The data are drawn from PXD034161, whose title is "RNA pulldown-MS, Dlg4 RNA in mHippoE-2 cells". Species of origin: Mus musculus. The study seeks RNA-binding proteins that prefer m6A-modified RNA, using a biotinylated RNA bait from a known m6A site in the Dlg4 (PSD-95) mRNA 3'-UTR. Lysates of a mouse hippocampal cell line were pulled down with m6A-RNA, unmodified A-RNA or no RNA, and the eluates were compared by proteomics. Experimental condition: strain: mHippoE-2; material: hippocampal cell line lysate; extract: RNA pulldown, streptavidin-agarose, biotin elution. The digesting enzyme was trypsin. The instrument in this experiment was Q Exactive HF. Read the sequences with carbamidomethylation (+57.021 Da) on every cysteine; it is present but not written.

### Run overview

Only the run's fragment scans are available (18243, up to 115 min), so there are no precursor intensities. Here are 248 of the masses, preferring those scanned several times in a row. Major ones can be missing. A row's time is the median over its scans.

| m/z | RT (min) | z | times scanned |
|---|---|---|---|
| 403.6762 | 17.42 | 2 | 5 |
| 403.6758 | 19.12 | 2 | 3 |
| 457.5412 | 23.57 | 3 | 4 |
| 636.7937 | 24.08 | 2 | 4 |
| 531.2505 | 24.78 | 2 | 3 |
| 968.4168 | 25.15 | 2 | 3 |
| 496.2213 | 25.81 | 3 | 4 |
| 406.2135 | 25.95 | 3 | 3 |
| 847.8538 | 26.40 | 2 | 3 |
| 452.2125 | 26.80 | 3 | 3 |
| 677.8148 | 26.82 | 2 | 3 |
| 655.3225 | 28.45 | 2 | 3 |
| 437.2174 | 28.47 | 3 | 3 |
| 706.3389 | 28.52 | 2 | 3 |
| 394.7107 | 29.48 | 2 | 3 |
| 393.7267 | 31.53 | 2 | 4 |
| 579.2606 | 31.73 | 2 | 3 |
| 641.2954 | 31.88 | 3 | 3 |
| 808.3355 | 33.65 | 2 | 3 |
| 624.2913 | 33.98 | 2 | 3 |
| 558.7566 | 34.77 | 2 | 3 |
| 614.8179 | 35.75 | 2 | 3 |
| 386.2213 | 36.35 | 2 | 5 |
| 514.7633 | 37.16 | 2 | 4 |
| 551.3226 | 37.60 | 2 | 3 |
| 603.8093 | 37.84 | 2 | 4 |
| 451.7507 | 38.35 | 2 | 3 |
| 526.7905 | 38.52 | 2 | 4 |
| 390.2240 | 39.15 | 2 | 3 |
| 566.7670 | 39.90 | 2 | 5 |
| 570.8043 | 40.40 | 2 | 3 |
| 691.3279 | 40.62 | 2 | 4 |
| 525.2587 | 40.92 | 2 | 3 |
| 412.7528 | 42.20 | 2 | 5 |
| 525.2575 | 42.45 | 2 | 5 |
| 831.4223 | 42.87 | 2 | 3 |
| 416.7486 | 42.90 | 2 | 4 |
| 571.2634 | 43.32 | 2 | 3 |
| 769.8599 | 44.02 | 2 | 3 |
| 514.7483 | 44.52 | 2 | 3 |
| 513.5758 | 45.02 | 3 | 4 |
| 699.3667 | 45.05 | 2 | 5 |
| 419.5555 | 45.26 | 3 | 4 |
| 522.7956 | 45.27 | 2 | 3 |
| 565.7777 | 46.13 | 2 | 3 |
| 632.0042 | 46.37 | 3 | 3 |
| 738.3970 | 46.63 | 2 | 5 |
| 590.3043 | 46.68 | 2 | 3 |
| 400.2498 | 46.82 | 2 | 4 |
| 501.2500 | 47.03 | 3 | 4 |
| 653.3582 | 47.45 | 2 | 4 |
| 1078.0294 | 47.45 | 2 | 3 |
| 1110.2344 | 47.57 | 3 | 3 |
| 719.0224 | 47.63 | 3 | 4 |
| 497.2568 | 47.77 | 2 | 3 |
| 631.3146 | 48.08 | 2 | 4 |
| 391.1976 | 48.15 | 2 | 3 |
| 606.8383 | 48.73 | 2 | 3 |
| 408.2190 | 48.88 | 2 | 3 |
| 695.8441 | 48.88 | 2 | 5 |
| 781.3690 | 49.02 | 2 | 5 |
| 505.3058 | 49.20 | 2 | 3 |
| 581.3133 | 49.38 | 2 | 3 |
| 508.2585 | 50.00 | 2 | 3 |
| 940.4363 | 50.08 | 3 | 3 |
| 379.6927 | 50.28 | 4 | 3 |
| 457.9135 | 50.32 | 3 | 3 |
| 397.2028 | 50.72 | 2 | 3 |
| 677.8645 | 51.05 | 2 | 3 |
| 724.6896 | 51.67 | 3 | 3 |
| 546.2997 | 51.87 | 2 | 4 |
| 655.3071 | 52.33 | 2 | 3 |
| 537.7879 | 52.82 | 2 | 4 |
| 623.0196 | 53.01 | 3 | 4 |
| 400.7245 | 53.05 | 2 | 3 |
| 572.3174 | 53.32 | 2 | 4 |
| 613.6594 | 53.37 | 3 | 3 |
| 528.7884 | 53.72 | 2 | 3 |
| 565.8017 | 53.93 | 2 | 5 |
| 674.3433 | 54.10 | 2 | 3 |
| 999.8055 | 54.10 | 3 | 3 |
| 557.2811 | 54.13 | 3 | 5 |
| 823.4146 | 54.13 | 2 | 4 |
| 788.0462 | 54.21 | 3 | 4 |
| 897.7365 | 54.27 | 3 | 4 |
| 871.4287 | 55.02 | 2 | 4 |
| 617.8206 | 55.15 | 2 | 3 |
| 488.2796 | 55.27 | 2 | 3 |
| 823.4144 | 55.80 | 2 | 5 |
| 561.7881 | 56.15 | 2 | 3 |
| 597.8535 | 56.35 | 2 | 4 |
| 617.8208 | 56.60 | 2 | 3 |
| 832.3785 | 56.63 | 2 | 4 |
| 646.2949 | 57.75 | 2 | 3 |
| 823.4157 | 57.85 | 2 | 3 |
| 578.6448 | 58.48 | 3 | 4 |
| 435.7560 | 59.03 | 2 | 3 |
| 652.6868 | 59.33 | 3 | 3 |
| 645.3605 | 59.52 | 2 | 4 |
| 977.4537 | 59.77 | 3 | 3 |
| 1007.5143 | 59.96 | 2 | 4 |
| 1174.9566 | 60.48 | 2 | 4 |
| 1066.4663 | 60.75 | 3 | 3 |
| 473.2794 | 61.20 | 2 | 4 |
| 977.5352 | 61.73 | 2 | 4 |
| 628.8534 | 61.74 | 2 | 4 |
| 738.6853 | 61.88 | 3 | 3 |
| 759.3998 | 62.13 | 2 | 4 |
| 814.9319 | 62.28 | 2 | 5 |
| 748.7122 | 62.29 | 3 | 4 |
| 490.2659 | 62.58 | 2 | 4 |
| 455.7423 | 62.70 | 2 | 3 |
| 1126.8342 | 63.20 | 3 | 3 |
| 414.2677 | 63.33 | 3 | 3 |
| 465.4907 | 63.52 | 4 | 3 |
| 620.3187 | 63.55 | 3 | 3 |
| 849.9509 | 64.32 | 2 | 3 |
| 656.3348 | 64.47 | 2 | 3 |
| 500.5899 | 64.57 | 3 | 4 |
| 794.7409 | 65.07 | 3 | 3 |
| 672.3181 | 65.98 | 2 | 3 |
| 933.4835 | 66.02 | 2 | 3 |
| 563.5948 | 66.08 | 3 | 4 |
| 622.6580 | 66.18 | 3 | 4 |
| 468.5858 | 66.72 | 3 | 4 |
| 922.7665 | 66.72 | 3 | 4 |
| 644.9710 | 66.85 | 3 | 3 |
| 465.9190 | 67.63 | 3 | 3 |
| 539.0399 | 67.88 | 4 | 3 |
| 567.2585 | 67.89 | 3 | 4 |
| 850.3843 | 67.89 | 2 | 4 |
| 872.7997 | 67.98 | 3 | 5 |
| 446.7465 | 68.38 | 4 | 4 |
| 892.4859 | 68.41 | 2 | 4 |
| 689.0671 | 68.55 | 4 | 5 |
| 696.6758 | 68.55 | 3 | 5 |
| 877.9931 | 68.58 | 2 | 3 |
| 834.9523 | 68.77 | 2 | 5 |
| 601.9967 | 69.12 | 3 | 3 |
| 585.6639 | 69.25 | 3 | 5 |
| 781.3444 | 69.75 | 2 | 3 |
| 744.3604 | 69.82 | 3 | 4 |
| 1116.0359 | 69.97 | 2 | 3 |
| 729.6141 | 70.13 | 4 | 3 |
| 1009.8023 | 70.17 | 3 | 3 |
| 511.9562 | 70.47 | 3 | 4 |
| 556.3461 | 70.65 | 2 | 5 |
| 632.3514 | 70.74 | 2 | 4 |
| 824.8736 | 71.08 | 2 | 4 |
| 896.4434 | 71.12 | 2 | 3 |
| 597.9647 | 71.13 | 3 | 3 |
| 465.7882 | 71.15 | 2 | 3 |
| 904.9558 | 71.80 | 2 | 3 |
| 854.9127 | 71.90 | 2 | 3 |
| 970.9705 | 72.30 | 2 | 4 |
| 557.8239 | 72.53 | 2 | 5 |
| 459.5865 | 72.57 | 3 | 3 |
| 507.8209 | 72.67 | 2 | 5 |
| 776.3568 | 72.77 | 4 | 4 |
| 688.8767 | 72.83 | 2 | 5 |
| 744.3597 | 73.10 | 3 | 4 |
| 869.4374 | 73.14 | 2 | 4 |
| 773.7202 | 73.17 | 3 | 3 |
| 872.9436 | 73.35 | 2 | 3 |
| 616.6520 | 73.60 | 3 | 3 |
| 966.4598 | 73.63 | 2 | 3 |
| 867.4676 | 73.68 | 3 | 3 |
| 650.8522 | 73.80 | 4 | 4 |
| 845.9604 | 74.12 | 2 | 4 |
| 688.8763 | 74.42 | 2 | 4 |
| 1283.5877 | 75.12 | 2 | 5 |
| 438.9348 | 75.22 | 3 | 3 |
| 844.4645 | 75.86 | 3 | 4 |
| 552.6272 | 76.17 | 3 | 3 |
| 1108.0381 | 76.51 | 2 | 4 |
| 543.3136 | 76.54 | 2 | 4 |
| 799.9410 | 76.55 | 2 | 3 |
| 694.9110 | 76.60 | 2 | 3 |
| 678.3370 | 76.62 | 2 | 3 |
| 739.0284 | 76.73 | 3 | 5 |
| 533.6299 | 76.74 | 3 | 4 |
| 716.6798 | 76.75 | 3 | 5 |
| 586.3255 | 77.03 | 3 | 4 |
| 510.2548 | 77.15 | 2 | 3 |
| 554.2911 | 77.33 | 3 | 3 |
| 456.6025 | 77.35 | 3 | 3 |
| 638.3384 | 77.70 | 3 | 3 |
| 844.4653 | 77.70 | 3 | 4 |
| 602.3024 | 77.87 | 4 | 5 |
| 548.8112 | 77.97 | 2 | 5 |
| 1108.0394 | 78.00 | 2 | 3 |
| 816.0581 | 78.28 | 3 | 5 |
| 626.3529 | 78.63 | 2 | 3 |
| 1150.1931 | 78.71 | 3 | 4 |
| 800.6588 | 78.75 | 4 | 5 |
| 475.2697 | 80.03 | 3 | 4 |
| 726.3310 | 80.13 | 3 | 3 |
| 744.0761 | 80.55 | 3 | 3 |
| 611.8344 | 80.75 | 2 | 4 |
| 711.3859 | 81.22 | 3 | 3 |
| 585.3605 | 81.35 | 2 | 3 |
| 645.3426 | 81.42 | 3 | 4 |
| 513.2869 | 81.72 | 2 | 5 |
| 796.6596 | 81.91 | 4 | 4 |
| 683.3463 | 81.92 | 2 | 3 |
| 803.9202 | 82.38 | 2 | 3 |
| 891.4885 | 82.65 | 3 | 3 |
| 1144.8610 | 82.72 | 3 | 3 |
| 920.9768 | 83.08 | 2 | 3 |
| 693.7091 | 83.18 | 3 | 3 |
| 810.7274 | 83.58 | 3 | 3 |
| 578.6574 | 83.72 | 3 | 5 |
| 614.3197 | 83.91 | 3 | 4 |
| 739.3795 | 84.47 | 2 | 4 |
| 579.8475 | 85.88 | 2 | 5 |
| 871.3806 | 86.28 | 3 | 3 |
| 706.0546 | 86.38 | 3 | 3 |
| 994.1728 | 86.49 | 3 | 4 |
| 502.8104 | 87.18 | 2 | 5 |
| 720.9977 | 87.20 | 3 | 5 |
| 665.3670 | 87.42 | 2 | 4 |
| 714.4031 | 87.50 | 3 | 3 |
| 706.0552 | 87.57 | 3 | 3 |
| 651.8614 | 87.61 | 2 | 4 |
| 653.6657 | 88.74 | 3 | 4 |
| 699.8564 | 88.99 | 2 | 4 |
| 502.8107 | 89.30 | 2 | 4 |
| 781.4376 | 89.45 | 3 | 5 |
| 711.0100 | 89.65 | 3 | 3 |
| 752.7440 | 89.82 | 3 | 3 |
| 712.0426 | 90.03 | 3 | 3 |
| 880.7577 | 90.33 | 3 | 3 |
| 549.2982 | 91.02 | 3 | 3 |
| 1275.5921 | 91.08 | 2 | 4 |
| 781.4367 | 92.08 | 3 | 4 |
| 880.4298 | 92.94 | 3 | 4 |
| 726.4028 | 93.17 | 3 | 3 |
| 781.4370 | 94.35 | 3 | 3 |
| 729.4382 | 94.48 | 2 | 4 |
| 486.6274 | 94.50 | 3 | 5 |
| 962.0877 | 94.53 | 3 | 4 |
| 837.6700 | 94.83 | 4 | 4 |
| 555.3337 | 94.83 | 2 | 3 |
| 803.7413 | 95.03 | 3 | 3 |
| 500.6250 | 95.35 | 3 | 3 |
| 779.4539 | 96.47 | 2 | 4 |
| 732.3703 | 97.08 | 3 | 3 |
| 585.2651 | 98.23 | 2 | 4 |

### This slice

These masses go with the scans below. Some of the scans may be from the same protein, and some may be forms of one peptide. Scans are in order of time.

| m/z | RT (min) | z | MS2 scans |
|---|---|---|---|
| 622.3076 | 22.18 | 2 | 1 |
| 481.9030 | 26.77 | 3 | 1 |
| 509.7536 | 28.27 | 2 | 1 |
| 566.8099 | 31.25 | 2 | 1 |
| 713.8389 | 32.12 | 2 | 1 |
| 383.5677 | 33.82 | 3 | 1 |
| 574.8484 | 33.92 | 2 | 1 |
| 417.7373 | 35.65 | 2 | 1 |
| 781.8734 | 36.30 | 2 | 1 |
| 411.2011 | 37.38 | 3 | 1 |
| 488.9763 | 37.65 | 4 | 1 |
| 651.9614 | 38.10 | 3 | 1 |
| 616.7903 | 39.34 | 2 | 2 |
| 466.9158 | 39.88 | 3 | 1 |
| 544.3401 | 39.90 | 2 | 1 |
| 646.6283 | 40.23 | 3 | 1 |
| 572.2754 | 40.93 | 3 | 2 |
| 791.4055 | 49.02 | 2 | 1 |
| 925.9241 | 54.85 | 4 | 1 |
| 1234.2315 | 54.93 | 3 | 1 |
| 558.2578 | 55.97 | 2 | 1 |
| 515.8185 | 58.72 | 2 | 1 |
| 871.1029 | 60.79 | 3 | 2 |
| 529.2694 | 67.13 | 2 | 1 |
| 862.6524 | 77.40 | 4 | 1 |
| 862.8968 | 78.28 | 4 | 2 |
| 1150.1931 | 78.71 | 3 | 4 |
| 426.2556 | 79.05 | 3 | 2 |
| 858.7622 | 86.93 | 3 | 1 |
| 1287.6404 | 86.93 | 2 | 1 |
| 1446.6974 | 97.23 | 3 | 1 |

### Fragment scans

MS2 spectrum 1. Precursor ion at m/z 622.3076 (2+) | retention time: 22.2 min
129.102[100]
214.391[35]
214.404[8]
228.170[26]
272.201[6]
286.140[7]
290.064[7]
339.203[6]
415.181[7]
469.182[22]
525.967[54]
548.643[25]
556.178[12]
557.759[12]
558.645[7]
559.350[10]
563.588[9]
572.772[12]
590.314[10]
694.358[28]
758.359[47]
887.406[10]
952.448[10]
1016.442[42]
Peak assignments: {"b(2)": 228.170, "b(3)-H2O": 339.203, "y(9)++": 572.772, "y(6)-CH4SO": 694.358, "y(6)": 758.359, "y(7)": 887.406, "y(8)-CH4SO": 952.448, "y(8)": 1016.442}
Proposed sequence: VKEEPQM(+15.99)NPR
Confidence: 90%
Runners-up: none close

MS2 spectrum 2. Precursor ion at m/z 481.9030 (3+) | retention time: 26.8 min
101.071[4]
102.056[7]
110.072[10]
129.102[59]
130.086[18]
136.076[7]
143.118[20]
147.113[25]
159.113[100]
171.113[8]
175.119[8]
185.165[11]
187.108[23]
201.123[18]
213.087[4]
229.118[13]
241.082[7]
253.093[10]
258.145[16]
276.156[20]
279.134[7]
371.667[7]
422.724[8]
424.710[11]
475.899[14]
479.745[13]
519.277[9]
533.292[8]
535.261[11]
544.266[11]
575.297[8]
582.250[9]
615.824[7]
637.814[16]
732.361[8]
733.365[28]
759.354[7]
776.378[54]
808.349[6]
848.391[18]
Peak assignments: {"a(1)": 101.071, "imm(E)": 102.056, "y(1)-H2O": 129.102, "y(1)-NH3": 130.086, "y(1)": 147.113, "b(2)-NH3": 241.082, "y(2)-H2O": 258.145, "y(2)": 276.156, "y(7)++": 422.724, "precursor-H2O+++": 475.899, "y(9)++": 479.745, "y(4)": 519.277, "y(10)-H2O++": 535.261, "y(10)++": 544.266, "b(6)-H2O": 582.250, "b(8)-H2O": 808.349}
Proposed sequence: QEVEGGPEVKDEK
Confidence: 99%
Runners-up: none close

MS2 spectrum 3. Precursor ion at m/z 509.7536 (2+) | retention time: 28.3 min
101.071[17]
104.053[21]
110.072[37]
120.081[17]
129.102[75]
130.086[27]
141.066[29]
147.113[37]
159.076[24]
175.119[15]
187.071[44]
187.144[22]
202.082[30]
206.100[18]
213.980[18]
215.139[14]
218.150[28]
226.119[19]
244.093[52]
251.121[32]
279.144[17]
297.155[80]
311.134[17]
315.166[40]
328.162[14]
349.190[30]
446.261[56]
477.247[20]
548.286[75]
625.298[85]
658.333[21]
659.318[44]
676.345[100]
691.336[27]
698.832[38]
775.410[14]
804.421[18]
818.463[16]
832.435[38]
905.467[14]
Peak assignments: {"imm(Q)": 101.071, "imm(M)": 104.053, "y(1)-H2O": 129.102, "y(1)-NH3": 130.086, "y(1)": 147.113, "a(2)": 159.076, "b(2)": 187.071, "y(2)": 218.150, "b(3)": 244.093, "int(QAQ)": 328.162, "y(3)": 349.190, "y(4)": 477.247, "y(5)": 548.286, "y(6)-NH3": 659.318, "y(6)": 676.345, "y(7)": 775.410, "y(8)": 832.435}
Proposed sequence: AN(+0.98)GVQAQMAK
Confidence: 95%
Runners-up: none close

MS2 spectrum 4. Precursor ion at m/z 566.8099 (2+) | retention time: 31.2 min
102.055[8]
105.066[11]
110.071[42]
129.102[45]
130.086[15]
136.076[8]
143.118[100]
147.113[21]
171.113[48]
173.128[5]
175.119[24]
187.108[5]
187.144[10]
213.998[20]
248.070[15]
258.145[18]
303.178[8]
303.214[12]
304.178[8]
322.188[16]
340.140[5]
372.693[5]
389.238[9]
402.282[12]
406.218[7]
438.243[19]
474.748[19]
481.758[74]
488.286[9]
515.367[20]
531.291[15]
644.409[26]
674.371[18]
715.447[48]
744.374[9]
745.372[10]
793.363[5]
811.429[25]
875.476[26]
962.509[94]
Peak assignments: {"imm(E)": 102.055, "a(2)": 143.118, "b(2)": 171.113, "y(1)": 175.119, "int(VS)": 187.108, "int(SC)": 248.070, "b(3)": 258.145, "y(2)": 303.214, "y(3)": 402.282, "y(7)++": 438.243, "y(8)++": 481.758, "y(4)": 515.367, "y(9)++": 531.291, "y(5)": 644.409, "y(6)": 715.447, "y(7)": 875.476, "y(8)": 962.509}
Proposed sequence: AVSCAEIVKR
Confidence: 99%
Runners-up: none close

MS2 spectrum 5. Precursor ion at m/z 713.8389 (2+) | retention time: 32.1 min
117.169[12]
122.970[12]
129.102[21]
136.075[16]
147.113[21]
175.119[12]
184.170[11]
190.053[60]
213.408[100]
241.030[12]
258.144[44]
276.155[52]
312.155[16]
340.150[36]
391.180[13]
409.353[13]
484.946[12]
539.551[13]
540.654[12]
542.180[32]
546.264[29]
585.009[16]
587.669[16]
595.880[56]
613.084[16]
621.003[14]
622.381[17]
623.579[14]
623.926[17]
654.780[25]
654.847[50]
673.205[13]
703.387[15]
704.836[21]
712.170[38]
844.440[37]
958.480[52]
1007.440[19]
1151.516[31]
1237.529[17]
Peak assignments: {"y(1)-H2O": 129.102, "y(1)": 147.113, "y(2)-H2O": 258.144, "y(2)": 276.155, "a(3)": 312.155, "b(3)": 340.150, "y(3)": 391.180, "precursor-H2O++": 704.836, "y(7)": 844.440, "y(9)": 958.480, "b(11)": 1151.516}
Proposed sequence: (-17.03)-QEVEGGPEVKDEK
Confidence: 99%
Runners-up: none close

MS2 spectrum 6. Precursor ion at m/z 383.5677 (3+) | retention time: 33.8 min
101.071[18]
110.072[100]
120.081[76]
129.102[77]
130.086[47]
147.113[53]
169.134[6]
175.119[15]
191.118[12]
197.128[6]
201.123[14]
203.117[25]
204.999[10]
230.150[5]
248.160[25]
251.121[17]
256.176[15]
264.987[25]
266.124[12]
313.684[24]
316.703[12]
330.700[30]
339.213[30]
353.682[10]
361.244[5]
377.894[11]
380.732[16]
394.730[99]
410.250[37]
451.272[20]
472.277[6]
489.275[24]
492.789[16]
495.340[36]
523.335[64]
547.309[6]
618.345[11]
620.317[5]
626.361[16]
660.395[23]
Peak assignments: {"imm(Q)": 101.071, "imm(H)": 110.072, "b(2)-NH3++": 120.081, "y(1)-H2O": 129.102, "y(1)-NH3": 130.086, "y(1)": 147.113, "int(VP-CO)": 169.134, "int(VP)": 197.128, "y(2)-H2O": 230.150, "y(2)": 248.160, "b(2)": 256.176, "int(HQ)": 266.124, "y(5)++": 313.684, "b(6)++": 330.700, "y(3)": 361.244, "precursor-NH3+++": 377.894, "b(7)++": 394.730, "b(4)": 410.250, "b(8)++": 451.272, "y(4)-NH3": 472.277, "b(9)-H2O++": 492.789, "a(5)": 495.340, "b(5)": 523.335, "y(5)": 626.361, "b(6)": 660.395}
Proposed sequence: RVPGLHQLTK
Confidence: 99%
Runners-up: none close

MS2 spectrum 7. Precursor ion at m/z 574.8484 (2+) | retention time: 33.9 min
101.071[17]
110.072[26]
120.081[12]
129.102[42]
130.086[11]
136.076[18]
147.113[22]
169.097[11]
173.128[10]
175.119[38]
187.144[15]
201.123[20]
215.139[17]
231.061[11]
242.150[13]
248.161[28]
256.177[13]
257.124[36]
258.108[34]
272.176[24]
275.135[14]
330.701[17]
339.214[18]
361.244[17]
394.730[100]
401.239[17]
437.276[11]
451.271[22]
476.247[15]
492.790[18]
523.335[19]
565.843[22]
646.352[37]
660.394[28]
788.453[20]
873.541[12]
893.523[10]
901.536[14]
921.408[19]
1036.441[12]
Same neutral mass as scan 6, at another charge and at about the same time. Shared peaks include that scan's b(5), b(6), b(6)++, b(7)++, b(8)++, y(1), y(2) and y(3).
Peak assignments: {"imm(Q)": 101.071, "imm(H)": 110.072, "y(1)-H2O": 129.102, "y(1)-NH3": 130.086, "y(1)": 147.113, "int(LT-CO)": 187.144, "int(LT)": 215.139, "int(QL)": 242.150, "y(2)": 248.161, "b(2)": 256.177, "b(6)++": 330.701, "y(3)": 361.244, "b(7)++": 394.730, "b(8)++": 451.271, "b(9)-H2O++": 492.790, "b(5)": 523.335, "precursor-H2O++": 565.843, "b(6)": 660.394, "b(7)": 788.453, "a(8)": 873.541, "y(8)": 893.523, "b(8)": 901.536}
Proposed sequence: RVPGLHQLTK
Confidence: 99%
Runners-up: none close

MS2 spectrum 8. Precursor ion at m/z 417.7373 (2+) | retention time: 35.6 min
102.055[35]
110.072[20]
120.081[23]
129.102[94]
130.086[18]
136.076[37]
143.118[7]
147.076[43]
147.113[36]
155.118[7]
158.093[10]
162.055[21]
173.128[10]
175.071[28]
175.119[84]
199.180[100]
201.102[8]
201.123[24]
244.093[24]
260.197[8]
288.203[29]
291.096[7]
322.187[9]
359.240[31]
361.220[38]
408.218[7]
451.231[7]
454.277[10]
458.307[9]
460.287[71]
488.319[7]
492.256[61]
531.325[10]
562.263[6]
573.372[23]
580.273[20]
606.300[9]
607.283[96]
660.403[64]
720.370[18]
Peak assignments: {"a(2)": 147.076, "y(1)-NH3": 158.093, "b(2)": 175.071, "y(1)": 175.119, "b(3)-H2O": 244.093, "y(3)": 361.220, "y(4)": 460.287, "y(5)": 573.372, "y(6)": 660.403}
Proposed sequence: SSSLVSVR
Confidence: 99%
Runners-up: none close

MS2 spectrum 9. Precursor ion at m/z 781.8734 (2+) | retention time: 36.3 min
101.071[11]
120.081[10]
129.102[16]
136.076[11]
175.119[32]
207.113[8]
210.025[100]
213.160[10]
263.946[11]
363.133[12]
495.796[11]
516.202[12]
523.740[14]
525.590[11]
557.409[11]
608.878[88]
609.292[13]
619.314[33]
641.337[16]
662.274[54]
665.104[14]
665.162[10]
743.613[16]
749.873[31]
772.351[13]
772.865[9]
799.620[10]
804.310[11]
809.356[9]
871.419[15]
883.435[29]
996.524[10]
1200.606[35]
Peak assignments: {"imm(Q)": 101.071, "imm(F)": 120.081, "y(1)": 175.119, "b(3)": 363.133, "y(5)": 641.337, "precursor-CH4SO++": 749.873, "precursor-H2O++": 772.865, "y(7)": 883.435, "y(8)": 996.524, "y(10)": 1200.606}
Proposed sequence: M(+15.99)SQGFINQHTVER
Confidence: 90%
Runners-up: none close

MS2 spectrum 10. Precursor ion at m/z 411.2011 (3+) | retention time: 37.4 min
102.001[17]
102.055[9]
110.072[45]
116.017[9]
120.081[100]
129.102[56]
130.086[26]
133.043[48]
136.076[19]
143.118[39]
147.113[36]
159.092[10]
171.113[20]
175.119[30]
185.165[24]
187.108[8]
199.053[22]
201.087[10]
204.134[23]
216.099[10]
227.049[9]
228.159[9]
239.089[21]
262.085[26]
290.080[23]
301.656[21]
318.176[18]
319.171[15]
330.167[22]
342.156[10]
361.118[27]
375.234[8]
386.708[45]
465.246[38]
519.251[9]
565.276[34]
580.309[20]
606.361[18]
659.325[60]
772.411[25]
Peak assignments: {"imm(E)": 102.055, "imm(H)": 110.072, "imm(F)": 120.081, "y(1)-H2O": 129.102, "y(1)-NH3": 130.086, "a(1)": 133.043, "int(AV-CO)": 143.118, "y(1)": 147.113, "int(AV)": 171.113, "y(2)-NH3": 187.108, "int(EA)": 201.087, "y(2)": 204.134, "a(2)": 262.085, "b(2)": 290.080, "y(5)++": 301.656, "y(3)": 318.176, "y(6)++": 330.167, "int(GHF)": 342.156, "b(3)": 361.118, "y(7)++": 386.708, "y(4)": 465.246, "y(6)": 659.325, "y(7)": 772.411}
Proposed sequence: CEAVIGHFNGK
Confidence: 99%
Runners-up: none close

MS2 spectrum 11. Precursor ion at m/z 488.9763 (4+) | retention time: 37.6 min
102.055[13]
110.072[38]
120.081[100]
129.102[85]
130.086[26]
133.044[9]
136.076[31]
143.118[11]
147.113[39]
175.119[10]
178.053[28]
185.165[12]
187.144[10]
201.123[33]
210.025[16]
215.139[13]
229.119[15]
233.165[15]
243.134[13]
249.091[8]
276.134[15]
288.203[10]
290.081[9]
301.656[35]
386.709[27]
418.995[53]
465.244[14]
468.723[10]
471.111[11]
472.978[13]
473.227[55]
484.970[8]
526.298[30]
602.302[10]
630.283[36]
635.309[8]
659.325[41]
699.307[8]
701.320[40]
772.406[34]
Compared with scan 10, the neutral mass is about 721.29 Da heavier. Recurring here: scan 10's y(1), y(4), y(5)++, y(6), y(7) and y(7)++.
Peak assignments: {"imm(E)": 102.055, "imm(H)": 110.072, "imm(F)": 120.081, "y(1)-H2O": 129.102, "y(1)-NH3": 130.086, "imm(C(cam))": 133.044, "y(1)": 147.113, "a(2)": 249.091, "y(5)++": 301.656, "y(7)++": 386.709, "y(4)": 465.244, "precursor-CH4SO++++": 472.978, "y(5)": 602.302, "y(6)": 659.325, "y(7)": 772.406}
Proposed sequence: M(+15.99)ESTEKCEAVIGHFNGK
Confidence: 90%
Runners-up: none close

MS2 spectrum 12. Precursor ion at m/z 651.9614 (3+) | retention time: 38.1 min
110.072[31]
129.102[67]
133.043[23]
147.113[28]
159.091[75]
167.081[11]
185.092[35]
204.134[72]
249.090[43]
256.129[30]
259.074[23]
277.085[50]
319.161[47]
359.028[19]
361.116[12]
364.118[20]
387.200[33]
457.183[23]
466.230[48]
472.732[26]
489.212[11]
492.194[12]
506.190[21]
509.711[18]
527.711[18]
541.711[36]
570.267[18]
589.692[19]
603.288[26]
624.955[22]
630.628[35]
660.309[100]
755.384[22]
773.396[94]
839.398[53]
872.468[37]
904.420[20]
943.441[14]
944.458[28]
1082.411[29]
Relative to scan 11, the neutral mass is about 0.99 Da heavier. The peaks in common include scan 11's y(1). Moved by the same mass, divided by the ion's charge: scan 11's y(4) to 466.230, y(5) to 603.288, y(6) to 660.309, y(7) to 773.396, y(7)++ to 387.200.
Peak assignments: {"imm(H)": 110.072, "y(1)-H2O": 129.102, "imm(C(cam))": 133.043, "y(1)": 147.113, "y(2)": 204.134, "a(2)": 249.090, "b(2)-H2O": 259.074, "b(2)": 277.085, "y(3)": 319.161, "int(CEA)": 361.116, "b(3)": 364.118, "y(7)++": 387.200, "int(GHFN(+0.98))": 457.183, "y(4)": 466.230, "int(KCEA)": 489.212, "b(8)++": 506.190, "b(9)++": 541.711, "y(5)": 603.288, "precursor-CH4SO+++": 630.628, "y(6)": 660.309, "y(7)": 773.396, "y(15)++": 839.398, "y(8)": 872.468, "b(9)": 1082.411}
Proposed sequence: M(+15.99)ESTEKCEAVIGHFN(+0.98)GK
Confidence: 99%
Runners-up: none close

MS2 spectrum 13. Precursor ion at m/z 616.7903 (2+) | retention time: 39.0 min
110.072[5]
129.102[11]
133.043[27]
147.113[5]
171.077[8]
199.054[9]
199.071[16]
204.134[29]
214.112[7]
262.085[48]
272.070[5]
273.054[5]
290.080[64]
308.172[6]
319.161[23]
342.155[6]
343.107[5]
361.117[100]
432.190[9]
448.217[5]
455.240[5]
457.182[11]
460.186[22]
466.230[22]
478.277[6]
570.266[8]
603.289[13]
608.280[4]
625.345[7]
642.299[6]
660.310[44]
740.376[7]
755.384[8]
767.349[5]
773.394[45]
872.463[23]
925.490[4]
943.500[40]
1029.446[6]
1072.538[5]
Relative to scan 10, the neutral mass is about 0.98 Da heavier. The peaks in common include that scan's b(2), b(3), y(1) and y(2). Moved by the same mass: that scan's y(3) to 319.161, y(4) to 466.230, y(6) to 660.310, y(7) to 773.394.
Peak assignments: {"imm(H)": 110.072, "y(1)-H2O": 129.102, "a(1)": 133.043, "y(1)": 147.113, "y(2)": 204.134, "a(2)": 262.085, "b(2)-H2O": 272.070, "b(2)": 290.080, "int(IGH)": 308.172, "y(3)": 319.161, "int(GHF)": 342.155, "b(3)-H2O": 343.107, "b(3)": 361.117, "a(4)": 432.190, "y(4)-H2O": 448.217, "int(IGHF)": 455.240, "int(GHFN(+0.98))": 457.182, "b(4)": 460.186, "y(4)": 466.230, "y(5)": 603.289, "precursor-NH3++": 608.280, "y(6)": 660.310, "b(7)": 767.349, "y(7)": 773.394, "y(8)": 872.463, "y(9)": 943.500, "b(9)": 1029.446, "y(10)": 1072.538}
Proposed sequence: CEAVIGHFN(+0.98)GK
Confidence: 99%
Runners-up: none close

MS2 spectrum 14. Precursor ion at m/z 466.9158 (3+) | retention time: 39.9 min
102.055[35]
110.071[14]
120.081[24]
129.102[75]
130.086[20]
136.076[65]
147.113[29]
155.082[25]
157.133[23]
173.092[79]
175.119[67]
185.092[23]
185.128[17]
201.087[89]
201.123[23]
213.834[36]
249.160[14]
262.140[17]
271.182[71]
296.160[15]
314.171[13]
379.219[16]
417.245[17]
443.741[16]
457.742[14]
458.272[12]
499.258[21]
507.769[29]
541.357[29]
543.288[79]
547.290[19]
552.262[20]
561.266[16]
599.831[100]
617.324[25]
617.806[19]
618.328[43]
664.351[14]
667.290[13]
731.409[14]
Peak assignments: {"imm(E)": 102.055, "int(LA-CO)": 157.133, "a(2)": 173.092, "y(1)": 175.119, "int(LA)": 185.128, "b(2)": 201.087, "y(4)++": 271.182, "b(3)-H2O": 296.160, "b(3)": 314.171, "y(6)++": 379.219, "y(7)++": 443.741, "y(8)-NH3++": 499.258, "y(8)++": 507.769, "y(4)": 541.357, "y(9)++": 543.288, "y(10)++": 599.831, "y(11)++": 664.351}
Proposed sequence: AELAQETDPLRR
Confidence: 99%
Runners-up: none close

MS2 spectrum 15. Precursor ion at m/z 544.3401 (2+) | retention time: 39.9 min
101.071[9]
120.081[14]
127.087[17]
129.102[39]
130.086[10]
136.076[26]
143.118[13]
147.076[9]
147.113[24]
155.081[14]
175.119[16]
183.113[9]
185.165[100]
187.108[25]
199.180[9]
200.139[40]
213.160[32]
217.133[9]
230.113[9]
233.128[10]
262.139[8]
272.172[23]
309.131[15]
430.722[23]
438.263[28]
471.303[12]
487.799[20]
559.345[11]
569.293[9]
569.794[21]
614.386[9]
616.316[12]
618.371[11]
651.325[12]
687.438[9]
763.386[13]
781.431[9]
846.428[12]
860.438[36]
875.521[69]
Peak assignments: {"y(1)-H2O": 129.102, "y(1)-NH3": 130.086, "y(1)": 147.113, "a(2)": 185.165, "b(2)": 213.160, "y(2)": 262.139, "y(8)++": 438.263, "y(9)++": 487.799, "y(5)": 559.345, "y(6)": 687.438, "y(8)": 875.521}
Proposed sequence: IVSTKAILDK
Confidence: 99%
Runners-up: none close

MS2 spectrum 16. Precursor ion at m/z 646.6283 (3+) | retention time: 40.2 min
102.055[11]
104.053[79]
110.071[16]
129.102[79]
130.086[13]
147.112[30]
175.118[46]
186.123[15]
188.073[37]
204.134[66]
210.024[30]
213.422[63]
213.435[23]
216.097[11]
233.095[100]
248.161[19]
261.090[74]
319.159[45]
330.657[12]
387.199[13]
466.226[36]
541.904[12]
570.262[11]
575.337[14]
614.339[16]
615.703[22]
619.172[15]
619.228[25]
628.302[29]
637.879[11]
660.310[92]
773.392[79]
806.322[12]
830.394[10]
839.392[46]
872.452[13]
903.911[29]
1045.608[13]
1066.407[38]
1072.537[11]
Compared with scan 12, the neutral mass is about 16.00 Da lighter. Shared peaks include scan 12's y(2), y(3), y(4), y(6), y(7), y(7)++, y(8) and y(15)++. Shifted by that mass: that scan's b(2) to 261.090, b(9) to 1066.407.
Peak assignments: {"imm(E)": 102.055, "imm(M)": 104.053, "imm(H)": 110.071, "y(1)-H2O": 129.102, "y(1)-NH3": 130.086, "y(1)": 147.112, "y(2)-H2O": 186.123, "y(2)": 204.134, "a(2)": 233.095, "b(2)": 261.090, "y(3)": 319.159, "y(6)++": 330.657, "y(7)++": 387.199, "y(4)": 466.226, "y(6)": 660.310, "y(7)": 773.392, "y(15)-H2O++": 830.394, "y(15)++": 839.392, "y(8)": 872.452, "y(16)++": 903.911, "b(9)": 1066.407, "y(10)": 1072.537}
Proposed sequence: MESTEKCEAVIGHFN(+0.98)GK
Confidence: 99%
Runners-up: none close

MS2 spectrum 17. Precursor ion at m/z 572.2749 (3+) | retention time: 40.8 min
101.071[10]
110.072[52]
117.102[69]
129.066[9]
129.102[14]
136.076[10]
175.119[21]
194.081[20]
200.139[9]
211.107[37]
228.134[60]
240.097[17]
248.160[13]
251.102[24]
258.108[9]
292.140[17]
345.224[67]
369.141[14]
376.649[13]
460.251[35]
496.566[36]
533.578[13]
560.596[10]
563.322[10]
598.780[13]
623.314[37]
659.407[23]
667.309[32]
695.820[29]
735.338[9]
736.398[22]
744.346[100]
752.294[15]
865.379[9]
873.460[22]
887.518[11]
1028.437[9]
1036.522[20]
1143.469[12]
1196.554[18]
Peak assignments: no assignments
Proposed sequence: no peptide assigned

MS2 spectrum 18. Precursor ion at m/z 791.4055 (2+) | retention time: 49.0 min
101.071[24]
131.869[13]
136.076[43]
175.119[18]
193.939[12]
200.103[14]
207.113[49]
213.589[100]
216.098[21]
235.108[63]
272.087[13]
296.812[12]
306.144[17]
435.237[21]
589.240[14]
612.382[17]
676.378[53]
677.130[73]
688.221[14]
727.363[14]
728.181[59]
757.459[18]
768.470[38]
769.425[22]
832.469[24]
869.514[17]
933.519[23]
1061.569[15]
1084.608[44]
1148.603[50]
Peak assignments: {"imm(Q)": 101.071, "imm(Y)": 136.076, "y(1)": 175.119, "int(AQ)": 200.103, "a(2)": 207.113, "int(QS)": 216.098, "b(2)": 235.108, "b(3)": 306.144, "y(3)": 435.237, "y(5)-CH4SO": 612.382, "y(5)": 676.378, "y(7)-CH4SO": 768.470, "y(7)": 832.469, "y(8)-CH4SO": 869.514, "y(8)": 933.519, "y(9)": 1061.569, "y(10)-CH4SO": 1084.608, "y(10)": 1148.603}
Proposed sequence: AYAQSQTGVQILM(+15.99)R
Confidence: 99%
Runners-up: none close

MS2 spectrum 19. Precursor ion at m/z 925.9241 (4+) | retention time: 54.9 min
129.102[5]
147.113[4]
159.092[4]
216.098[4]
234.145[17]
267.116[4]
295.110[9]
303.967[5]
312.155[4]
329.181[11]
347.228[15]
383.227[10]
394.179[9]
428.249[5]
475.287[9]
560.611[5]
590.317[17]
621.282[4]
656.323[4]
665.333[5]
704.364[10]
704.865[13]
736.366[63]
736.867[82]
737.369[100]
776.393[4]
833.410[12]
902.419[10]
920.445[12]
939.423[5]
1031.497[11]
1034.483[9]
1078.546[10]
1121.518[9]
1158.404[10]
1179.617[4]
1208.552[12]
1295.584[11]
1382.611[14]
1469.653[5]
Peak assignments: {"y(1)-H2O": 129.102, "y(1)": 147.113, "imm(W)": 159.092, "b(2)": 216.098, "y(2)": 234.145, "b(3)-NH3": 312.155, "b(3)": 329.181, "y(3)": 347.228, "b(4)": 428.249, "y(4)": 475.287, "y(5)": 590.317, "int(PAHPM(+15.99)A)": 621.282, "b(13)-H2O++": 656.323, "b(13)++": 665.333, "y(6)": 776.393, "y(7)": 833.410, "y(8)": 920.445, "b(10)-NH3": 1031.497, "y(9)": 1034.483, "y(10)": 1121.518, "y(11)": 1208.552, "y(12)": 1295.584, "y(13)": 1382.611, "y(14)": 1469.653}
Proposed sequence: QSLVPAHPM(+15.99)APPSPSTTSSNNNSSSSSNSGWDQLSK
Confidence: 99%
Runners-up: none close

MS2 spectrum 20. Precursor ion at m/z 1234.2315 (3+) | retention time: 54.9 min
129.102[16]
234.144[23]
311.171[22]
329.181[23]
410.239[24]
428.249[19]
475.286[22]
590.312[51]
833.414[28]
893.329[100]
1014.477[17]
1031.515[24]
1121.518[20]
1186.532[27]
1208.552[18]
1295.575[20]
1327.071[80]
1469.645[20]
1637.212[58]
The same neutral mass as scan 19, at another charge and at about the same time. Shared peaks include that scan's y(2), y(4), y(5), y(7), y(10), y(11), y(12) and y(14).
Peak assignments: {"y(1)-H2O": 129.102, "y(2)": 234.144, "b(3)-H2O": 311.171, "b(3)": 329.181, "b(4)-H2O": 410.239, "b(4)": 428.249, "y(4)": 475.286, "y(5)": 590.312, "y(7)": 833.414, "y(10)": 1121.518, "y(11)": 1208.552, "y(12)": 1295.575, "y(26)++": 1327.071, "y(14)": 1469.645, "y(32)++": 1637.212}
Proposed sequence: QSLVPAHPM(+15.99)APPSPSTTSSNNNSSSSSNSGWDQLSK
Confidence: 90%
Runners-up: none close

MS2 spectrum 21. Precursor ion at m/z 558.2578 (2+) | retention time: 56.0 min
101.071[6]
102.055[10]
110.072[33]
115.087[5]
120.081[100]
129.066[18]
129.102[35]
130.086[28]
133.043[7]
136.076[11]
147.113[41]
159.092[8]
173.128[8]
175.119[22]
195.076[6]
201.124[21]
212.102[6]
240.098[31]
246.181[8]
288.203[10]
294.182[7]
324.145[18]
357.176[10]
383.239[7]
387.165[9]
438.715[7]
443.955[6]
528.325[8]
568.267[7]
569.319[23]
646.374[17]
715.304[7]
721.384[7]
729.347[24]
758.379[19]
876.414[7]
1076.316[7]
Peak assignments: {"imm(Q)": 101.071, "imm(H)": 110.072, "imm(F)": 120.081, "y(1)-H2O": 129.102, "y(1)-NH3": 130.086, "imm(C(cam))": 133.043, "y(1)": 147.113, "imm(W)": 159.092, "a(2)": 212.102, "b(2)": 240.098, "y(2)": 246.181, "int(WH)": 324.145, "y(3)": 383.239, "b(3)": 387.165, "y(6)++": 438.715, "y(4)": 569.319, "y(5)": 729.347, "y(6)": 876.414}
Proposed sequence: (-17.03)-QQFCWHVK
Confidence: 99%
Runners-up: none close

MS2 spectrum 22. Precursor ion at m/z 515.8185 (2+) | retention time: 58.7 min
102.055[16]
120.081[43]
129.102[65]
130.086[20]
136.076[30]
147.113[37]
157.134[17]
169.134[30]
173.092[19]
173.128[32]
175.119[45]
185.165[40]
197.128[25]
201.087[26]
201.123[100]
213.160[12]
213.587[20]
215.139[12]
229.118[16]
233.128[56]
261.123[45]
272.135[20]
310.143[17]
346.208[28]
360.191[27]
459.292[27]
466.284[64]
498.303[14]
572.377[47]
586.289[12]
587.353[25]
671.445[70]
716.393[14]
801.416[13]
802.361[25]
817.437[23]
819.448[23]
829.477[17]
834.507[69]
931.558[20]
Peak assignments: {"y(1)-H2O": 129.102, "y(1)-NH3": 130.086, "imm(Y)": 136.076, "y(1)": 147.113, "a(2)": 169.134, "int(VI-CO)": 185.165, "b(2)": 197.128, "y(2)-NH3": 201.123, "int(VI)": 213.160, "int(PY-CO)": 233.128, "int(PY)": 261.123, "y(4)": 346.208, "b(3)": 360.191, "y(5)": 459.292, "y(9)++": 466.284, "y(6)": 572.377, "y(7)": 671.445, "y(8)": 834.507, "y(9)": 931.558}
Proposed sequence: VPYVIIGAAK
Confidence: 99%
Runners-up: none close

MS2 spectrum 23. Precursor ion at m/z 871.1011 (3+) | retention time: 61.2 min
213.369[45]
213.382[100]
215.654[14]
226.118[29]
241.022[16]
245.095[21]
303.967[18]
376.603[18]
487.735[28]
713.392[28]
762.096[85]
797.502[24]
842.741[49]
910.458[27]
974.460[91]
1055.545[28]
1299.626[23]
Peak assignments: {"y(8)++": 487.735, "b(7)": 713.392, "y(8)-CH4SO": 910.458, "y(8)": 974.460, "b(11)": 1055.545, "b(13)": 1299.626}
Proposed sequence: RAGSVELPASSPM(+15.99)PQLPPDTLEM(+15.99)R
Confidence: 60%
Runners-up: none close

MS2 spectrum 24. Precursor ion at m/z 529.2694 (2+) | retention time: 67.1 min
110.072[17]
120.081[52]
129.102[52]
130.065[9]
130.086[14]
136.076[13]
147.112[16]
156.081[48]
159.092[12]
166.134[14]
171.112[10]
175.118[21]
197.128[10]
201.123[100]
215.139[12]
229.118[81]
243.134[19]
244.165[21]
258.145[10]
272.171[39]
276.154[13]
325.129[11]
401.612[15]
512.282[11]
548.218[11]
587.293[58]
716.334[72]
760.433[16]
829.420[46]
Peak assignments: {"imm(W)": 159.092, "y(1)": 175.118, "a(2)": 201.123, "int(LE-CO)": 215.139, "b(2)": 229.118, "int(LE)": 243.134, "y(2)": 272.171, "y(4)": 587.293, "y(5)": 716.334, "y(6)": 829.420}
Proposed sequence: DLLEWEPR
Confidence: 99%
Runners-up: none close

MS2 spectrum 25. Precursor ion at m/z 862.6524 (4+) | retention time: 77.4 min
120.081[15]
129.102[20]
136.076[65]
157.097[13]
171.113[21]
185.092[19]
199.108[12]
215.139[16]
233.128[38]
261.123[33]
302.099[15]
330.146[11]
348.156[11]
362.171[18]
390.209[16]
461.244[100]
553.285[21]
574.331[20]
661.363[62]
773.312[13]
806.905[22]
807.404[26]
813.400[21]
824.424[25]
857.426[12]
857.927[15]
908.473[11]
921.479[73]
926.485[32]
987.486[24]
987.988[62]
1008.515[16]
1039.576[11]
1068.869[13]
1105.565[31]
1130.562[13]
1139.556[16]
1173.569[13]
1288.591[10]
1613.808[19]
Peak assignments: {"imm(F)": 120.081, "imm(Y)": 136.076, "int(PS-CO)": 157.097, "int(PT-CO)": 171.113, "int(PS)": 185.092, "int(PT)": 199.108, "int(TL)": 215.139, "int(YP-CO)": 233.128, "int(YP)": 261.123, "b(3)": 302.099, "int(YPS-H2O)": 330.146, "int(YPS)": 348.156, "y(3)": 390.209, "y(4)": 461.244, "y(10)++": 553.285, "y(5)": 574.331, "y(6)": 661.363, "b(8)-H2O": 773.312, "y(7)-NH3": 807.404, "y(7)": 824.424, "y(8)": 921.479, "y(9)": 1008.515, "y(10)": 1105.565, "y(21)-H2O++": 1130.562, "y(21)++": 1139.556}
Proposed sequence: DGEAGM(+15.99)TLTYDPTTAALHNGFYPSPYSIATNR
Confidence: 90%
Runners-up: none close

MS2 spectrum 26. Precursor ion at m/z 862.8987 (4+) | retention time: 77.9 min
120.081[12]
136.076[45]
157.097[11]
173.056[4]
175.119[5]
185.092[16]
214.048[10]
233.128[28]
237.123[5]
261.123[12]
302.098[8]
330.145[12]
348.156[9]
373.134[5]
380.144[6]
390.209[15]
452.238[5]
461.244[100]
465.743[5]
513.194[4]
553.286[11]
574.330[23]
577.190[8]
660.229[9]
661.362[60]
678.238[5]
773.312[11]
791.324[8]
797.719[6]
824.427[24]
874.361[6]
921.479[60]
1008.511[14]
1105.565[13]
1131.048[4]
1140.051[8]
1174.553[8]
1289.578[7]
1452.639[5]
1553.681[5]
Compared with scan 25, this peptide measures about 0.99 Da heavier. Recurring here: that scan's y(4), y(5), y(6), y(7), y(8), y(9), y(10) and y(10)++. Moved by the same mass, divided by the ion's charge: that scan's y(21)++ to 1140.051.
Peak assignments: {"imm(F)": 120.081, "imm(Y)": 136.076, "int(PS-CO)": 157.097, "b(2)": 173.056, "y(1)": 175.119, "int(PS)": 185.092, "int(YP-CO)": 233.128, "int(YP)": 261.123, "b(3)": 302.098, "int(YPS-H2O)": 330.145, "int(YPS)": 348.156, "b(4)": 373.134, "int(TYD)": 380.144, "y(3)": 390.209, "y(8)-H2O++": 452.238, "y(4)": 461.244, "b(6)-CH4SO": 513.194, "y(10)++": 553.286, "y(5)": 574.330, "b(6)": 577.190, "b(7)-H2O": 660.229, "y(6)": 661.362, "b(7)": 678.238, "b(8)-H2O": 773.312, "b(8)": 791.324, "y(7)": 824.427, "b(9)-H2O": 874.361, "y(8)": 921.479, "y(9)": 1008.511, "y(10)": 1105.565, "y(21)-H2O++": 1131.048, "y(21)++": 1140.051}
Proposed sequence: DGEAGM(+15.99)TLTYDPTTAALHN(+0.98)GFYPSPYSIATNR
Confidence: 70%
Runners-up: DGEAGM(+15.99)TLTYDPTTAALHNGFYPSPYSIATNR at M+1 (10%)
The extra dalton could be deamidation or an isotope peak.

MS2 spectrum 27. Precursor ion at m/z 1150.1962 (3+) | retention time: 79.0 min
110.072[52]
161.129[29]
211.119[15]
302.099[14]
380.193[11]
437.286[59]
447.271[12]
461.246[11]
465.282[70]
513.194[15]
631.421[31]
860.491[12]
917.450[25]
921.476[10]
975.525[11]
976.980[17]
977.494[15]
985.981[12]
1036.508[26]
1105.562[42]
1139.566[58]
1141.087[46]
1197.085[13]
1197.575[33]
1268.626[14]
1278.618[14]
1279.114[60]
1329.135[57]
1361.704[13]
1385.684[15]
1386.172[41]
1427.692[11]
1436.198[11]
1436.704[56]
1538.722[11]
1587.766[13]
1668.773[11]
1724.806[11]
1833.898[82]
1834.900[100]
Peak assignments: {"imm(H)": 110.072, "b(3)": 302.099, "y(4)": 461.246, "b(6)-CH4SO": 513.194, "y(8)": 921.476, "y(10)": 1105.562, "y(21)++": 1139.566, "y(22)++": 1197.085, "y(11)": 1268.626, "y(23)++": 1278.618, "y(23)++ isotope": 1279.114, "y(24)++": 1329.135, "y(25)++": 1385.684, "y(26)-NH3++": 1427.692, "y(26)++": 1436.198, "y(26)++ isotope": 1436.704}
Proposed sequence: DGEAGM(+15.99)TLTYDPTTAALHNGFYPSPYSIATNR at M+1
Confidence: 45%
Runners-up: DGEAGM(+15.99)TLTYDPTTAALHN(+0.98)GFYPSPYSIATNR (15%)
The extra dalton could be deamidation or an isotope peak.

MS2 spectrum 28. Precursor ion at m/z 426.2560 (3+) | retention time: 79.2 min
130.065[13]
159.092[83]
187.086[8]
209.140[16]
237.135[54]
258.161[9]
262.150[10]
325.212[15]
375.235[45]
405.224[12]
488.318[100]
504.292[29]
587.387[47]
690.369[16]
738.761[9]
Peak assignments: {"imm(W)": 159.092, "a(2)": 209.140, "b(2)": 237.135, "y(2)": 262.150, "y(3)": 375.235, "b(4)": 405.224, "y(4)": 488.318, "b(5)": 504.292, "y(5)": 587.387, "b(6)": 690.369}
Proposed sequence: HVPAVWVLLSR
Confidence: 99%
Runners-up: none close

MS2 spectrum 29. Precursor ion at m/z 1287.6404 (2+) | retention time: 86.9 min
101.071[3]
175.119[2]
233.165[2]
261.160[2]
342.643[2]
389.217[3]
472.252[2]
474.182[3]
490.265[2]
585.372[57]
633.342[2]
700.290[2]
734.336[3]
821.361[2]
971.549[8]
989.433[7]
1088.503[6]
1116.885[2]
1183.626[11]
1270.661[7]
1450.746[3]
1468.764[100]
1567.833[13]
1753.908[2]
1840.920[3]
Peak assignments: {"imm(Q)": 101.071, "y(1)": 175.119, "a(2)": 233.165, "b(2)": 261.160, "b(3)": 389.217, "b(4)-H2O": 472.252, "int(QTED)": 474.182, "b(4)": 490.265, "y(5)": 585.372, "b(6)": 734.336, "b(7)": 821.361, "y(9)": 971.549, "b(8)-H2O": 989.433, "b(9)-H2O": 1088.503, "y(11)": 1183.626, "y(12)": 1270.661, "y(14)-H2O": 1450.746, "y(14)": 1468.764, "y(15)": 1567.833, "y(16)": 1753.908}
Proposed sequence: FLQTEDSWVPTSPDTGLDPLTVR
Confidence: 99%
Runners-up: none close

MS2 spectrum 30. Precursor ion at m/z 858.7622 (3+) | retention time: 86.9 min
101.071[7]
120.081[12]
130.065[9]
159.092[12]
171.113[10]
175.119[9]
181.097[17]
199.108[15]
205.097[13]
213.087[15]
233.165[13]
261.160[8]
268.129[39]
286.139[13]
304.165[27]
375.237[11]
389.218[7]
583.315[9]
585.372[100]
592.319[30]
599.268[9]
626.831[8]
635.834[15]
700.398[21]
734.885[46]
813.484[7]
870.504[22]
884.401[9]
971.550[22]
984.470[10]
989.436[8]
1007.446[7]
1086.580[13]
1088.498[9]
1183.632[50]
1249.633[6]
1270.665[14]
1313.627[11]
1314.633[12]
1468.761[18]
Same neutral mass as scan 29, at another charge and at about the same time. Shared peaks include that scan's b(2), b(3), y(1), y(5), y(9), y(11), y(12) and y(14).
Peak assignments: {"imm(Q)": 101.071, "imm(F)": 120.081, "imm(W)": 159.092, "int(GL)": 171.113, "y(1)": 175.119, "int(PT-H2O)": 181.097, "int(PT)": 199.108, "int(PD)": 213.087, "a(2)": 233.165, "b(2)": 261.160, "int(PTS-H2O)": 268.129, "int(PTS)": 286.139, "y(3)": 375.237, "b(3)": 389.218, "y(11)-H2O++": 583.315, "y(5)": 585.372, "y(11)++": 592.319, "int(PTSPDT)": 599.268, "y(12)-H2O++": 626.831, "y(12)++": 635.834, "y(6)": 700.398, "y(14)++": 734.885, "y(7)": 813.484, "y(8)": 870.504, "y(9)": 971.550, "b(8)-H2O": 989.436, "b(8)": 1007.446, "y(10)": 1086.580, "b(9)-H2O": 1088.498, "y(11)": 1183.632, "y(12)": 1270.665, "y(14)": 1468.761}
Proposed sequence: FLQTEDSWVPTSPDTGLDPLTVR
Confidence: 99%
Runners-up: none close

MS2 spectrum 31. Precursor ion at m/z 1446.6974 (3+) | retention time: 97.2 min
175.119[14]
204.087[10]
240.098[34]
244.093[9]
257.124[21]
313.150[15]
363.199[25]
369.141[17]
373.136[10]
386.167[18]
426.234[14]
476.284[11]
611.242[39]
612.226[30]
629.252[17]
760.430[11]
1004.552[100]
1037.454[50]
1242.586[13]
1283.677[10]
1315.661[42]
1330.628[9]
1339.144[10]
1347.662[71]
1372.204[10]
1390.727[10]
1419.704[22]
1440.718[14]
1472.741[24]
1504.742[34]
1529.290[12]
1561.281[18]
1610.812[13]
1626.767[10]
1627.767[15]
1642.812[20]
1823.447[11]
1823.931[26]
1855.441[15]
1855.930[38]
Peak assignments: {"y(1)": 175.119, "b(2)-NH3": 240.098, "int(QD)": 244.093, "b(2)": 257.124, "int(PTN)": 313.150, "y(3)": 363.199, "b(3)-NH3": 369.141, "int(EQD)": 373.136, "b(3)": 386.167, "int(PTNL)": 426.234, "y(4)": 476.284, "b(5)-H2O": 611.242, "b(5)-NH3": 612.226, "b(5)": 629.252, "y(7)": 760.430, "y(9)": 1004.552, "b(9)-NH3": 1037.454, "y(21)++": 1242.586, "y(23)-CH4SO++": 1315.661, "b(11)": 1330.628, "y(23)-NH3++": 1339.144, "y(23)++": 1347.662, "y(26)-CH4SO++": 1472.741, "y(26)++": 1504.742, "y(27)-CH4SO++": 1529.290, "y(27)++": 1561.281, "y(28)-CH4SO++": 1610.812, "b(14)-H2O": 1626.767, "b(14)-NH3": 1627.767, "y(28)++": 1642.812, "y(32)++": 1855.441, "y(32)++ isotope": 1855.930}
Proposed sequence: QQEQDPTNLYISNLPLSM(+15.99)DEQELENM(+15.99)LKPFGQVISTR
Confidence: 90%
Runners-up: none close

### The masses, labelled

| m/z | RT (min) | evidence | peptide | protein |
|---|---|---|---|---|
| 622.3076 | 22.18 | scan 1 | VKEEPQM(+15.99)NPR | Znhit6 |
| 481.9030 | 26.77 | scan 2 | QEVEGGPEVKDEK | Znhit6 |
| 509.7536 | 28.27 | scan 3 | AN(+0.98)GVQAQMAK | Rbms1 (or a close relative) |
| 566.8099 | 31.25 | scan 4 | AVSCAEIVKR | Rpp25l |
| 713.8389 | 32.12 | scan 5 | (-17.03)-QEVEGGPEVKDEK | Znhit6 |
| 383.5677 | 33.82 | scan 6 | RVPGLHQLTK | Rpp25l |
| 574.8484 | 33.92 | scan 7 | RVPGLHQLTK | Rpp25l |
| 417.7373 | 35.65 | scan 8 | SSSLVSVR | Mtcl2 |
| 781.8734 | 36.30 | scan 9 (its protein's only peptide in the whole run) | M(+15.99)SQGFINQHTVER | Zc3h8 (rests on one peptide) |
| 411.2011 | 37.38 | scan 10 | CEAVIGHFNGK | Rbms1 |
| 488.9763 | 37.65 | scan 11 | M(+15.99)ESTEKCEAVIGHFNGK | Rbms1 |
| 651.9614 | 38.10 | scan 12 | M(+15.99)ESTEKCEAVIGHFN(+0.98)GK | Rbms1 |
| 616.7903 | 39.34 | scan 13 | CEAVIGHFN(+0.98)GK | Rbms1 |
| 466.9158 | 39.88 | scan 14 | AELAQETDPLRR | Pold1 |
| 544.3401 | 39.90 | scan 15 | IVSTKAILDK | Rbms1 (or a close relative) |
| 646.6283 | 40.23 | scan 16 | MESTEKCEAVIGHFN(+0.98)GK | Rbms1 |
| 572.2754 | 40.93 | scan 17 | unlabelled | - |
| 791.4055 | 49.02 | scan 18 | AYAQSQTGVQILM(+15.99)R | Znhit6 |
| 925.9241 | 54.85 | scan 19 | QSLVPAHPM(+15.99)APPSPSTTSSNNNSSSSSNSGWDQLSK | Rbms1 |
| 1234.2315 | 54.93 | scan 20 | QSLVPAHPM(+15.99)APPSPSTTSSNNNSSSSSNSGWDQLSK | Rbms1 |
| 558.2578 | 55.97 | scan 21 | (-17.03)-QQFCWHVK | Znhit6 |
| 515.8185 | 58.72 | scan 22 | VPYVIIGAAK | Pold1 |
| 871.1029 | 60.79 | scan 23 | RAGSVELPASSPM(+15.99)PQLPPDTLEM(+15.99)R (uncertain) | Rpp25l, if the peptide is right |
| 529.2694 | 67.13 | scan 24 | DLLEWEPR | Mtcl2 |
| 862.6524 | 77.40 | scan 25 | DGEAGM(+15.99)TLTYDPTTAALHNGFYPSPYSIATNR | Rbms1 |
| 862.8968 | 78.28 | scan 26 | DGEAGM(+15.99)TLTYDPTTAALHN(+0.98)GFYPSPYSIATNR (uncertain) | Rbms1, if the peptide is right |
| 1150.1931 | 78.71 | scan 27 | DGEAGM(+15.99)TLTYDPTTAALHNGFYPSPYSIATNR at M+1 (only a guess) | Rbms1, if the peptide is right |
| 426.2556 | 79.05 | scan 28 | HVPAVWVLLSR | Rpp25l |
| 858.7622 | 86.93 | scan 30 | FLQTEDSWVPTSPDTGLDPLTVR | Rpp25l |
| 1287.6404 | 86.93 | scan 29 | FLQTEDSWVPTSPDTGLDPLTVR | Rpp25l |
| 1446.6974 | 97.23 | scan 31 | QQEQDPTNLYISNLPLSM(+15.99)DEQELENM(+15.99)LKPFGQVISTR | Rbms1 |

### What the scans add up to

- Scans 1, 2, 5, 18 and 21: 4 peptides of Box C/D snoRNA protein 1 (Znhit6, Q3UFB2). These scans cover residues 92-104, 190-199, 333-340 and 384-397 of its 460 residues.
- Scans 3, 10, 11, 12, 13, 15, 16, 19, 20, 25 and 31: 7 peptides of RNA-binding motif, single-stranded-interacting protein 1 (Rbms1, Q91W59). These scans cover residues 26-61, 88-97, 125-171, 188-204 and 247-278 of its 403 residues. 2 of the peptides could also come from a close relative. Scans 26 and 27 may belong here too.
- Scans 4, 6, 7, 28, 29 and 30: 4 peptides of Ribonuclease P protein subunit p25-like protein (Rpp25l, Q99JH1). These scans cover residues 67-86, 89-111 and 113-123 of its 163 residues. Scan 23 may belong here too.
- Scans 8 and 24: 2 peptides of Microtubule cross-linking factor 2 (Mtcl2, E1U8D0). These scans cover residues 774-781 and 1403-1410 of its 1654 residues.
- Scans 14 and 22: 2 peptides of DNA polymerase delta catalytic subunit (Pold1, P52431). These scans cover residues 670-681 and 920-929 of its 1105 residues.